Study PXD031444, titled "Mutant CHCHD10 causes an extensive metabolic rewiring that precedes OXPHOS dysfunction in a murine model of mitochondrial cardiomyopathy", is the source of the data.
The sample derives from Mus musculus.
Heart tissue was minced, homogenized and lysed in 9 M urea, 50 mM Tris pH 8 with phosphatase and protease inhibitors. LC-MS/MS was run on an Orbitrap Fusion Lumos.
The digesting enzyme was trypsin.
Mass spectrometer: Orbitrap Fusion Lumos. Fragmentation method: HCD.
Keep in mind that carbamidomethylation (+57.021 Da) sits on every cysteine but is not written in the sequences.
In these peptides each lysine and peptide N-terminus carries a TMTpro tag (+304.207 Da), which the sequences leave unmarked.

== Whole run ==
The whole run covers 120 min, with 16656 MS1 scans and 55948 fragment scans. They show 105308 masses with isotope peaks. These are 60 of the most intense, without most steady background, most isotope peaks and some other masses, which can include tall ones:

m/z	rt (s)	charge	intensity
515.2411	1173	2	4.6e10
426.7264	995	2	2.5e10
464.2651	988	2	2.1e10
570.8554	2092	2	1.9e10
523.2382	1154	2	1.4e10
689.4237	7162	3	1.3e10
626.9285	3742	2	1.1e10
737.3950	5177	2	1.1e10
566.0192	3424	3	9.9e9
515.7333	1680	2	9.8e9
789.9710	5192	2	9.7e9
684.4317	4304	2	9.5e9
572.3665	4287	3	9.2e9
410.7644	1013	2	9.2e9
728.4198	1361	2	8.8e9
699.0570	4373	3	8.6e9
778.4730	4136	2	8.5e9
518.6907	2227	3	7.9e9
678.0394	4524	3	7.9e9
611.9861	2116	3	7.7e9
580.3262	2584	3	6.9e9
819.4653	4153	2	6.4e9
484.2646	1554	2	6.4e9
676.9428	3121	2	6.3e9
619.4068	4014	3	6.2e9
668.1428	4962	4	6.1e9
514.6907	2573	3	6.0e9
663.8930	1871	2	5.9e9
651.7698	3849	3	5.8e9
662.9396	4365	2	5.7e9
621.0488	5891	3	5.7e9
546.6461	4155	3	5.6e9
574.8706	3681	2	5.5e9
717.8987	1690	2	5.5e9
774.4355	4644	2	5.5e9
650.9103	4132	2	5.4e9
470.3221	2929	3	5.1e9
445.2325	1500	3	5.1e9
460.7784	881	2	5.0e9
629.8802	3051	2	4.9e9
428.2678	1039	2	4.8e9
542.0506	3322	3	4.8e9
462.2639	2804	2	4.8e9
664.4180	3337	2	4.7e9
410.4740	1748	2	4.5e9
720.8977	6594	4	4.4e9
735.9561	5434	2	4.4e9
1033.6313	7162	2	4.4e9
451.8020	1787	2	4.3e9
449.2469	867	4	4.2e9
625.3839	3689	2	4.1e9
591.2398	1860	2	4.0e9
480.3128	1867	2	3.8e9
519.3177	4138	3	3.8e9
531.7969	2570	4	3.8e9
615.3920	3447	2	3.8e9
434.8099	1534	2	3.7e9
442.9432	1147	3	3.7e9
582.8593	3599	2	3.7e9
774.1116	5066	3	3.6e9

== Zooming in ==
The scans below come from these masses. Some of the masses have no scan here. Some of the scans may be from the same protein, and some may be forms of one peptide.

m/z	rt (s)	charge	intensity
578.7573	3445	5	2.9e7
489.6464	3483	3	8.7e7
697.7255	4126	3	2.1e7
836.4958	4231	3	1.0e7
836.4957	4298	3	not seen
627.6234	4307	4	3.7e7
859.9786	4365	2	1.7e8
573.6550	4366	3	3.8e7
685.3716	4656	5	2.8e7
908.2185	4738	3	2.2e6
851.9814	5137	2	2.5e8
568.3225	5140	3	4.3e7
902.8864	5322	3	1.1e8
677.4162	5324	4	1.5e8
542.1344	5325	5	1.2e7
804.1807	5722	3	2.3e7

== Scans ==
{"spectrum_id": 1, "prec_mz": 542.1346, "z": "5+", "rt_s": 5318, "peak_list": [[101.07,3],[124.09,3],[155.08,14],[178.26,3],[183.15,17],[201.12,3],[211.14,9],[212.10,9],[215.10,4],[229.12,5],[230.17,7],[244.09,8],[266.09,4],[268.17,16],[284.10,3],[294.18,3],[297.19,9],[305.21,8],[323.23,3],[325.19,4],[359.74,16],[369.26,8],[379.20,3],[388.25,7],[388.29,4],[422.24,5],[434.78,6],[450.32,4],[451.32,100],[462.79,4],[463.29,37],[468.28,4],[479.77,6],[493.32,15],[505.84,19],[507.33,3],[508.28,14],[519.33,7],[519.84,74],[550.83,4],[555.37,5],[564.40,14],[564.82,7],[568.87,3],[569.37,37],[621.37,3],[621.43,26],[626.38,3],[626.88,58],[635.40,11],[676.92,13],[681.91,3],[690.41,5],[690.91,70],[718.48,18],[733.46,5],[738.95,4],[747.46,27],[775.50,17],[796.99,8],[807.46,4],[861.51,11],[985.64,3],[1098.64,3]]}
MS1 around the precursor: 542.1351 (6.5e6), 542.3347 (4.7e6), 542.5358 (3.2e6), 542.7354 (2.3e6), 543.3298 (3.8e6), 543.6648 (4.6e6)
Explained peaks:
imm Q	101.07
internal GP	155.08
internal PL-CO	183.15
internal VE-CO	201.12
internal PL	211.14
internal GPG	212.10
internal VD	215.10
internal VE	229.12
internal DQ	244.09
internal PLG	268.17
intact tag	305.21
internal LGPG	325.19
y4++	359.74
b1++	369.26
y5++	388.25
internal PLGPG	422.24
b2++	434.78
y1	451.32
b3++	463.29
y7++	493.32
b4++	519.84
y2	564.40
b5++	569.37
y3	621.43
b6++	626.88
b7-H2O++	681.91
b7++	690.91
y4	718.48
b8-NH3++	738.95
b8++	747.46
y5	775.50
b9++	796.99
b10++	861.51
y7	985.64
Putative peptide: KMGLVDQLVEPLGPGIK
Certainty: near certain

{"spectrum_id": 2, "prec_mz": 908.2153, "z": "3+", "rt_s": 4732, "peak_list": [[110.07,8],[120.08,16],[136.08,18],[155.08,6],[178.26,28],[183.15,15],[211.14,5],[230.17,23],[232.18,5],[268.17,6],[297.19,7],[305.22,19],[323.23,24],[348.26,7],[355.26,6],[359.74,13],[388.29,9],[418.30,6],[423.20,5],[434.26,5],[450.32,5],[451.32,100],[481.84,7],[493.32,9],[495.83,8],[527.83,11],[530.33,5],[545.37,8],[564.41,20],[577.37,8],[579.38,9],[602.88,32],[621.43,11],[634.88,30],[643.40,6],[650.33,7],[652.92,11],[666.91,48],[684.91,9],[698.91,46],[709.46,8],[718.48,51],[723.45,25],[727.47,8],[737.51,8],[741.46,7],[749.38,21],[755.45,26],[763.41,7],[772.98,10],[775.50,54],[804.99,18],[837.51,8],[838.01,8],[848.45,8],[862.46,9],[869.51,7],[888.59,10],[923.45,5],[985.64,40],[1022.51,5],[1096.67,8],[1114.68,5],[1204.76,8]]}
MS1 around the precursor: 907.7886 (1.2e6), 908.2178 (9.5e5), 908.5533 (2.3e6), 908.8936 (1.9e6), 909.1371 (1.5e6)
Relative to scan 1, the neutral mass is about 15.99 Da heavier. Recurring here: that scan's y1, y2, y3, y4, y4++, y5, y7 and y7++. Moved by the same mass, divided by the ion's charge: scan 1's b4++ to 527.83, b5++ to 577.37, b6++ to 634.88, b7++ to 698.91, b8++ to 755.45.
Explained peaks:
internal GP	155.08
internal PL-CO	183.15
internal PL	211.14
internal PLG	268.17
intact tag	305.22
y4++	359.74
y1	451.32
y7++	493.32
b4++	527.83
y2	564.41
b5++	577.37
y3	621.43
b6++	634.88
b7++	698.91
y4	718.48
b1	737.51
b8++	755.45
y5	775.50
b9++	804.99
b10++	869.51
y6	888.59
y7	985.64
y8-H2O	1096.67
y8	1114.68
b6-CH4SO	1204.76
Putative peptide: KM(+15.99)GLVDQLVEPLGPGIK
Certainty: near certain

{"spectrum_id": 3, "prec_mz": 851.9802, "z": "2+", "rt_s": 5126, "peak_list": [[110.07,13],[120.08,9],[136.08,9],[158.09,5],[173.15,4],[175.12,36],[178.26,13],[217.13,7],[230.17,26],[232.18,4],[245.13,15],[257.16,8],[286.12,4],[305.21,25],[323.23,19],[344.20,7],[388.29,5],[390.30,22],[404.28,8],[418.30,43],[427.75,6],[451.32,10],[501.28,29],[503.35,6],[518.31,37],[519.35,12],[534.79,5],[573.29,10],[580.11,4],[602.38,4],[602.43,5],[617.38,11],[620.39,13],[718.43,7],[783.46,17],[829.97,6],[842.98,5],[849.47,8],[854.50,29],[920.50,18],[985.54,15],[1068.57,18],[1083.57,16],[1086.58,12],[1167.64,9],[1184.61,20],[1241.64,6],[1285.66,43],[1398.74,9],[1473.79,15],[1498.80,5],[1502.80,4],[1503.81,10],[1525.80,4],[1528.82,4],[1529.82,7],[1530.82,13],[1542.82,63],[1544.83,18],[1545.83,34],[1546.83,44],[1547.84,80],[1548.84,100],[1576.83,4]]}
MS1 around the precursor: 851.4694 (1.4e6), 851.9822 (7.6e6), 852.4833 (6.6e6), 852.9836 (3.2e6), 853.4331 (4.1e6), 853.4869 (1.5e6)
Explained peaks:
imm F	120.08
imm Y	136.08
y1-NH3	158.09
y1	175.12
internal PF-CO	217.13
internal PF	245.13
y2-NH3	257.16
intact tag	305.21
internal VPF	344.20
a1	390.30
b1	418.30
y4-NH3	501.28
y4	518.31
b2	519.35
b3-H2O	602.38
y5	617.38
b3	620.39
y6	718.43
b4	783.46
prec-H2O++	842.98
y7	849.47
b5	854.50
y8	920.50
b6	985.54
b7-H2O	1068.57
y9	1083.57
b7	1086.58
b8-H2O	1167.64
y10	1184.61
y11	1285.66
Putative peptide: LTTYAMTVPFVR
Certainty: near certain

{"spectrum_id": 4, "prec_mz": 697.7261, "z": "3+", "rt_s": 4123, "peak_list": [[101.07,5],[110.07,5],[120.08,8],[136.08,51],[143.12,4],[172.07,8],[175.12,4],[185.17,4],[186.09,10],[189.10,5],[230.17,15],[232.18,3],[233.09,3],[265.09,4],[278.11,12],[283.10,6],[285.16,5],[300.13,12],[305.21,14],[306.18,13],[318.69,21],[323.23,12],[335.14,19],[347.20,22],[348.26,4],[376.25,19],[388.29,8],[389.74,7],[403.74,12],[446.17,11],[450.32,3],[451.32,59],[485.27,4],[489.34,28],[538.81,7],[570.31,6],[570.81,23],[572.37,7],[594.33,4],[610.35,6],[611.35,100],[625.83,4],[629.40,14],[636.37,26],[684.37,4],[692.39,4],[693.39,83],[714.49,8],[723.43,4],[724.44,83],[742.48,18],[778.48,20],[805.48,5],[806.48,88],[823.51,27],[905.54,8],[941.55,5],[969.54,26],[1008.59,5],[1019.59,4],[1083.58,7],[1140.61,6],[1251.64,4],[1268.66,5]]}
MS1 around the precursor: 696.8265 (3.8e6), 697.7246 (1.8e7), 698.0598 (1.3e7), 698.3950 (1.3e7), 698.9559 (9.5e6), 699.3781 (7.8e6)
Explained peaks:
imm Q	101.07
imm Y	136.08
internal NG	172.07
internal GQ	186.09
internal YN	278.11
internal GQV	285.16
internal NGQ	300.13
intact tag	305.21
y2++	306.18
internal YNG	335.14
a1	348.26
b1	376.25
y4-NH3++	403.74
y1	451.32
b2	489.34
b3-CH4SO	572.37
y2-NH3	594.33
y2	611.35
b4-CH4SO	629.40
b3	636.37
b4	693.39
y3	724.44
b5-CH4SO	742.48
a5	778.48
b5	806.48
y4	823.51
b6-CH4SO	905.54
a6	941.55
b6	969.54
y6	1008.59
b7-CH4SO	1019.59
b7	1083.58
b8	1140.61
b9-NH3	1251.64
b9	1268.66
Putative peptide: ALM(+15.99)GLYNGQVLCK
Certainty: near certain

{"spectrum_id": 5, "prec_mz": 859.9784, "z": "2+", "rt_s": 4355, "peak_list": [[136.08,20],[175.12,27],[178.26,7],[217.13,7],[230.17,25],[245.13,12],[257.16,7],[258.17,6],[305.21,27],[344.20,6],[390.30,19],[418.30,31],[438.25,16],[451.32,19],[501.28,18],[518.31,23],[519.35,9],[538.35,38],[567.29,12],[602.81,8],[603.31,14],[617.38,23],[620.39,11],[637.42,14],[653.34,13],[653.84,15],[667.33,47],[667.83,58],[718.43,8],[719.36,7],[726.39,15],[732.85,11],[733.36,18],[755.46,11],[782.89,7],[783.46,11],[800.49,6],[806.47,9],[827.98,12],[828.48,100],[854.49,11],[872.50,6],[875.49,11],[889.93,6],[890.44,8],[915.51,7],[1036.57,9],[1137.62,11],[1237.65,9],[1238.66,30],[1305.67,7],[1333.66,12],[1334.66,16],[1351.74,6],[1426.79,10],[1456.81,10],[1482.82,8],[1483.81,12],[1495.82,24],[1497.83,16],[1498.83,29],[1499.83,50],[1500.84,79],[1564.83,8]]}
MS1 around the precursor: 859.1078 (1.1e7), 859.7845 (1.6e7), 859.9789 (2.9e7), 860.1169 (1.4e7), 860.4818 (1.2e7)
Against scan 3, the neutral mass is about 16.00 Da heavier. The peaks in common include that scan's b2, b3, b4, b5, y1, y4, y5 and y6.
Explained peaks:
imm Y	136.08
y1	175.12
y2-NH3	257.16
intact tag	305.21
a1	390.30
b1	418.30
y4-NH3	501.28
y4	518.31
b2	519.35
y5	617.38
b3	620.39
y6	718.43
a4	755.46
b4	783.46
prec-CH4SO++	827.98
b5	854.49
y8-CH4SO	872.50
y11-CH4SO	1237.65
Putative peptide: LTTYAM(+15.99)TVPFVR
Certainty: near certain

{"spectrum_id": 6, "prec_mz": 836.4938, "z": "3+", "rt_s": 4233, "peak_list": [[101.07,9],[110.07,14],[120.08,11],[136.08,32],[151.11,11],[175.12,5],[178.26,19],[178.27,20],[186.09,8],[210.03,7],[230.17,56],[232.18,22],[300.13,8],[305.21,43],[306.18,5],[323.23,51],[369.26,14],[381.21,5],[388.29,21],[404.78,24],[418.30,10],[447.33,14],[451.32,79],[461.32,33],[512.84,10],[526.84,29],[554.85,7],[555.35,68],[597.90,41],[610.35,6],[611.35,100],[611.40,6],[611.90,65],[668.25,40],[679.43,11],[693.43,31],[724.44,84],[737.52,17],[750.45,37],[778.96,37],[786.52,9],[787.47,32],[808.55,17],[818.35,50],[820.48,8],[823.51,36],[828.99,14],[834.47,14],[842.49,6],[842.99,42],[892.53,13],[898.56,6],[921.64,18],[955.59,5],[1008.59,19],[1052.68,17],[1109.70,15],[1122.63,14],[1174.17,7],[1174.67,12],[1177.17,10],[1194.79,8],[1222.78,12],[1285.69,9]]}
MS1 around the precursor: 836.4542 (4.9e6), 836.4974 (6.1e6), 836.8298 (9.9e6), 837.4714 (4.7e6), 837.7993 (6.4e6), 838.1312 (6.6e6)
Against scan 4, the neutral mass is about 416.30 Da heavier. The peaks in common include scan 4's y1, y2, y2++, y3, y4 and y6. Moved by the same mass: that scan's b3 to 1052.68 (b4 here), b4 to 1109.70 (b5 here), b5 to 1222.78 (b6 here).
Explained peaks:
imm Q	101.07
imm Y	136.08
internal GQ	186.09
internal NGQ	300.13
intact tag	305.21
y2++	306.18
b1++	369.26
b2++	404.78
y1	451.32
b3++	461.32
b4++	526.84
b5++	555.35
y2	611.35
b6++	611.90
b7++	693.43
y3	724.44
b1	737.52
b8++	750.45
b9++	778.96
b2	808.55
y4	823.51
b10-NH3++	834.47
b10++	842.99
b11++	892.53
b3	921.64
y6	1008.59
b4	1052.68
b5	1109.70
y7	1122.63
a6	1194.79
b6	1222.78
y8	1285.69
Putative peptide: KALMGLYNGQVLCK
Certainty: near certain

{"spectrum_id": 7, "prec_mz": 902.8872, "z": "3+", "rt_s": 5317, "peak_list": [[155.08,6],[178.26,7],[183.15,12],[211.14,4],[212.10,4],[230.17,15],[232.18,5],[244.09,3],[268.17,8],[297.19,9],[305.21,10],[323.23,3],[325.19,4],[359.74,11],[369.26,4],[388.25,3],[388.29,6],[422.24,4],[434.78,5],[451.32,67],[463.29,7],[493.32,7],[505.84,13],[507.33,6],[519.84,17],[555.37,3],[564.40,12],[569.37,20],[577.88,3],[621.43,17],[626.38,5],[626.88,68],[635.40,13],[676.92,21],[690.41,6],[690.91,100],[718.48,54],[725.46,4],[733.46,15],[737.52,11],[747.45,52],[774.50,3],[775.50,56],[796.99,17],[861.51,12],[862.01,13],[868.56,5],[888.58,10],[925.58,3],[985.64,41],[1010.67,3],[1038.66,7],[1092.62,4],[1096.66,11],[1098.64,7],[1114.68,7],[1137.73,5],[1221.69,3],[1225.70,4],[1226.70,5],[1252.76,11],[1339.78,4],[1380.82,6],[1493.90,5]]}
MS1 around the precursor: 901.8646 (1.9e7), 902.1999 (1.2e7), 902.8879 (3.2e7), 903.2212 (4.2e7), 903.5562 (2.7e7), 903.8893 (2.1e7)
Same neutral mass as scan 1, at another charge and at about the same time. Shared peaks include that scan's y2, y3, y4, y4++, y5, y5++, y7 and y7++.
Explained peaks:
internal GP	155.08
internal PL-CO	183.15
internal PL	211.14
internal GPG	212.10
internal DQ	244.09
internal PLG	268.17
intact tag	305.21
internal LGPG	325.19
y4++	359.74
b1++	369.26
y5++	388.25
internal PLGPG	422.24
b2++	434.78
y1	451.32
b3++	463.29
y7++	493.32
b4++	519.84
y2	564.40
b5++	569.37
y3	621.43
b6++	626.88
b7++	690.91
y4	718.48
b1	737.52
b8++	747.45
y5	775.50
b9++	796.99
b10++	861.51
b10++ M+1	862.01
b2	868.56
y6	888.58
b3	925.58
y7	985.64
a4	1010.67
b4	1038.66
y8-H2O	1096.66
y8	1114.68
b5	1137.73
b6	1252.76
b7	1380.82
b8	1493.90
Putative peptide: KMGLVDQLVEPLGPGIK
Certainty: near certain

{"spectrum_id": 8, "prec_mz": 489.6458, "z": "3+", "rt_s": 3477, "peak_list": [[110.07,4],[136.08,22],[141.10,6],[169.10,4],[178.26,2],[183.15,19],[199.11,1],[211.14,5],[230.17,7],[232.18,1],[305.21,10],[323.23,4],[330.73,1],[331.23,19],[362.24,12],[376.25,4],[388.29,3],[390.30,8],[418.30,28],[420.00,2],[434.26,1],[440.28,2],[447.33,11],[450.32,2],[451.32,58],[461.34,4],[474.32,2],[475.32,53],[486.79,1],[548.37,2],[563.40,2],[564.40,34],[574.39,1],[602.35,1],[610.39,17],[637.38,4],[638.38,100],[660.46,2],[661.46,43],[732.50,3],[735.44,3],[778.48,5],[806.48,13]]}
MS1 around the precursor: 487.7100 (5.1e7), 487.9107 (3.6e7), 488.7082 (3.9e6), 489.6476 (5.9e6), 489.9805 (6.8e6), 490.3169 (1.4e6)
Explained peaks:
imm Y	136.08
internal PA-CO	141.10
internal PA	169.10
internal PL-CO	183.15
internal PL	211.14
intact tag	305.21
y3++	331.23
b1	362.24
a2	447.33
y1	451.32
b2	475.32
y2	564.40
a3	610.39
b3	638.38
y3	661.46
y4	732.50
b4	735.44
a5	778.48
b5	806.48
Putative peptide: GLYPAPLK
Certainty: near certain

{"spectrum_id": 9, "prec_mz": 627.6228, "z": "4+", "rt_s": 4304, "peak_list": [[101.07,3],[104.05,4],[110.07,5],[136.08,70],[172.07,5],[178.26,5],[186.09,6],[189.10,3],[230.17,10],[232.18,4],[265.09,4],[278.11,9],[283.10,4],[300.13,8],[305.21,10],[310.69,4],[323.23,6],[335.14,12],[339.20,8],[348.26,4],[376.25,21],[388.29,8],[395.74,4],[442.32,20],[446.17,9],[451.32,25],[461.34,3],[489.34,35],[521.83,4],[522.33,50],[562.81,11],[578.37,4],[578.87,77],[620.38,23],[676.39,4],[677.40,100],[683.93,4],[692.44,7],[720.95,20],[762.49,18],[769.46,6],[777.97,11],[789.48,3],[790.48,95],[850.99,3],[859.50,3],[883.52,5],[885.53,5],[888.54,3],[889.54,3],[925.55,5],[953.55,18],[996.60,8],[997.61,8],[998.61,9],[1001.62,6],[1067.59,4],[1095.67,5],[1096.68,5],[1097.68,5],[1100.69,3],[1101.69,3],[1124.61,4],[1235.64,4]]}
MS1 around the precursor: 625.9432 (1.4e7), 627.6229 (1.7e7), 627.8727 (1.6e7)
Against scan 4, this peptide measures about 416.31 Da heavier. The peaks in common include that scan's b1, b2 and y1.
Explained peaks:
imm Q	101.07
imm M	104.05
imm Y	136.08
internal NG	172.07
internal GQ	186.09
internal YN	278.11
internal NGQ	300.13
intact tag	305.21
internal YNG	335.14
a1	348.26
b1	376.25
y2++	442.32
y1	451.32
a2	461.34
b2	489.34
y3++	522.33
y4++	578.87
b3	620.38
b4	677.40
y6-NH3++	683.93
y6++	692.44
y7++	720.95
a5	762.49
y8-NH3++	769.46
y8++	777.97
b5	790.48
y9-NH3++	850.99
y9++	859.50
a6	925.55
b6	953.55
b7	1067.59
b8	1124.61
b9-NH3	1235.64
Putative peptide: ALMGLYNGQVLCKK
Certainty: near certain

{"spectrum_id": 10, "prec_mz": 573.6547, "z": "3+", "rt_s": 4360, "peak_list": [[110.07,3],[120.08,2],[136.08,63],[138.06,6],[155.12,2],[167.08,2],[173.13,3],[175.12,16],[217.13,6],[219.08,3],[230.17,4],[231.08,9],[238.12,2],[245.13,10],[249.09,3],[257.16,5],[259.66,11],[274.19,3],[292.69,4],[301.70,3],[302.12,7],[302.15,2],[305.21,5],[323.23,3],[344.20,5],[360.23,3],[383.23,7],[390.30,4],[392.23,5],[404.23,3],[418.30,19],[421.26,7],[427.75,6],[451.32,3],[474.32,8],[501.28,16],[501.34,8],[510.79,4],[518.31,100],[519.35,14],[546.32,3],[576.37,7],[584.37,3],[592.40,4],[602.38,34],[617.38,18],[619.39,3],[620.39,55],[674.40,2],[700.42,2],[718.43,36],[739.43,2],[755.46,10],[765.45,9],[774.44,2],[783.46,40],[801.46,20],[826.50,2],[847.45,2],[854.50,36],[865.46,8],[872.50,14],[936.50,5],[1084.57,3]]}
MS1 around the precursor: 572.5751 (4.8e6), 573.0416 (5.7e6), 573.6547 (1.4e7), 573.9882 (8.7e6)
Same neutral mass as scan 5, in a different charge state and at about the same time. Shared peaks include scan 5's b2, b3, b4, b5, y1, y4, y5 and y6.
Explained peaks:
imm F	120.08
imm Y	136.08
y1	175.12
internal PF-CO	217.13
internal AM(+15.99)	219.08
internal M(+15.99)T-H2O	231.08
internal PF	245.13
internal M(+15.99)T	249.09
y2-NH3	257.16
y4++	259.66
y2	274.19
intact tag	305.21
internal VPF	344.20
a1	390.30
y3-NH3	404.23
b1	418.30
y3	421.26
y4-NH3	501.28
b2-H2O	501.34
y4	518.31
b2	519.35
a3	592.40
b3-H2O	602.38
y5	617.38
b3	620.39
y6-H2O	700.42
y6	718.43
a4	755.46
b4-H2O	765.45
b4	783.46
y7-CH4SO	801.46
a5	826.50
y7-H2O	847.45
b5	854.50
y7	865.46
y8-CH4SO	872.50
y8	936.50
b7-H2O	1084.57
Putative peptide: LTTYAM(+15.99)TVPFVR
Certainty: near certain

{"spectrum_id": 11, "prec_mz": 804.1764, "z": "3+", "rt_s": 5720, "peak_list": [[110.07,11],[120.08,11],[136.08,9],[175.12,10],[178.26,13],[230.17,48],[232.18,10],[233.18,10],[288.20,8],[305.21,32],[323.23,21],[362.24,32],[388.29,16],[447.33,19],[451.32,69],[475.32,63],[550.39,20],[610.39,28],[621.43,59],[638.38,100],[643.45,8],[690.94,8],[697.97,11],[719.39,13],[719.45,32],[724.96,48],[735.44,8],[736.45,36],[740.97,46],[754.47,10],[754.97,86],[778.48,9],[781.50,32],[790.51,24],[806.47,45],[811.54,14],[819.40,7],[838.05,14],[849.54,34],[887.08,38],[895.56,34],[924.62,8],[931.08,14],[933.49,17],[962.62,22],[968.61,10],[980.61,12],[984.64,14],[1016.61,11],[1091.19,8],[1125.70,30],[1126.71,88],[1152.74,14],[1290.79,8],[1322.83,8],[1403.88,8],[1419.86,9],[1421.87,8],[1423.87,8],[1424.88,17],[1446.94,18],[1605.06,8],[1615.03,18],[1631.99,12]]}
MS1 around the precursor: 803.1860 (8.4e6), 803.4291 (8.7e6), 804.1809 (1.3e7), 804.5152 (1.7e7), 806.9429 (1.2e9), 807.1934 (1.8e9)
Against scan 8, this peptide measures about 943.59 Da heavier. Shared peaks include scan 8's b1, b2, b3, b4, b5 and y1. Moved by the same mass: scan 8's y3 to 1605.06 (y9 here).
Explained peaks:
imm Y	136.08
intact tag	305.21
b1	362.24
a2	447.33
y1	451.32
b2	475.32
y2	550.39
a3	610.39
y3	621.43
b3	638.38
internal PLK	643.45
y7++	697.97
b8++	724.96
b4	735.44
y4	736.45
a5	778.48
b9++	781.50
b5	806.47
internal PAPLK	811.54
b10++	838.05
y5	849.54
y11++	887.08
b11++	895.56
internal PAPLKI	924.62
b12++	931.08
y6	962.62
y12++	968.61
b13++	980.61
internal PLKIID	984.64
b7	1016.61
y9	1605.06
Putative peptide: GLYPAPLKIIDAVK
Certainty: very likely

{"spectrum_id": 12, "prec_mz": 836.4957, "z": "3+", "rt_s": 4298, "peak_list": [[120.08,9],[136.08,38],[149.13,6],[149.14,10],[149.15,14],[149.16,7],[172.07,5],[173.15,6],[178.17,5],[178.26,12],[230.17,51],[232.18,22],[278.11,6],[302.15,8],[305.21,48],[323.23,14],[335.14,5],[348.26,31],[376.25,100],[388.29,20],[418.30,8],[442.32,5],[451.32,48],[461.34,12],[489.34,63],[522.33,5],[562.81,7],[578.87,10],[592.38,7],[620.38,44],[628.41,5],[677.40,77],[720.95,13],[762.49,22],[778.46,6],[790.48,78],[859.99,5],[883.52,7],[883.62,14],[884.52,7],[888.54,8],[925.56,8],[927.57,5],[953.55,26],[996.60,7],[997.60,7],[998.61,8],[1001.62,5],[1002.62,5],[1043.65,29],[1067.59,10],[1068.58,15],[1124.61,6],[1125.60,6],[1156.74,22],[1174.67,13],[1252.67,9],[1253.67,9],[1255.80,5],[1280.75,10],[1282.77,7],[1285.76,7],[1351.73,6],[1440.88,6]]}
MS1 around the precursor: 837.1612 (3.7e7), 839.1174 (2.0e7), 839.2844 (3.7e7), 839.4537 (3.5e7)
Same neutral mass as scan 9, in a different charge state and at about the same time. Shared peaks include scan 9's b6, b7, b8, y1, y2++, y3++, y4++ and y7++.
Explained peaks:
imm Y	136.08
internal NG	172.07
internal YN	278.11
internal LMG	302.15
intact tag	305.21
internal YNG	335.14
a1	348.26
b1	376.25
y2++	442.32
y1	451.32
a2	461.34
b2	489.34
y3++	522.33
y4++	578.87
a3	592.38
b3	620.38
y5++	628.41
b4	677.40
y7++	720.95
a5	762.49
b5	790.48
y2	883.62
a6	925.56
b6	953.55
y3	1043.65
b7	1067.59
b8	1124.61
y4	1156.74
b9	1252.67
b9 M+1	1253.67
y5	1255.80
b10	1351.73
y7	1440.88
Putative peptide: ALMGLYNGQVLCKK
Certainty: near certain

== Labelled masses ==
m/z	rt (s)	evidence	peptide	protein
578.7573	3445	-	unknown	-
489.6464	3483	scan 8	GLYPAPLK	Hadha
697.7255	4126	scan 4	ALM(+15.99)GLYNGQVLCK	Hadha
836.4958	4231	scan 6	KALMGLYNGQVLCK	Hadha
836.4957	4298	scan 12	ALMGLYNGQVLCKK	Hadha
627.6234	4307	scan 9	ALMGLYNGQVLCKK	Hadha
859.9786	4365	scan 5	LTTYAM(+15.99)TVPFVR	Hadha
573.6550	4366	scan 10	LTTYAM(+15.99)TVPFVR	Hadha
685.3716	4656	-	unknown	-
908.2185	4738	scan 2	KM(+15.99)GLVDQLVEPLGPGIK	Hadha
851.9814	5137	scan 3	LTTYAMTVPFVR	Hadha
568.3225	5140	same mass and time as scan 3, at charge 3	LTTYAMTVPFVR	Hadha
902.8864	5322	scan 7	KMGLVDQLVEPLGPGIK	Hadha
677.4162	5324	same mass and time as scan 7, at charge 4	KMGLVDQLVEPLGPGIK	Hadha
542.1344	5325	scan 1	KMGLVDQLVEPLGPGIK	Hadha
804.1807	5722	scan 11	GLYPAPLKIIDAVK	Hadha

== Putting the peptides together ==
- Scans 1, 2, 3, 4, 5, 6, 7, 8, 9, 10, 11 and 12: 7 peptides of Trifunctional enzyme subunit alpha, mitochondrial (Hadha, Q8BMS1). These scans cover residues 214-230, 268-279, 296-309 and 337-351 of its 763 residues.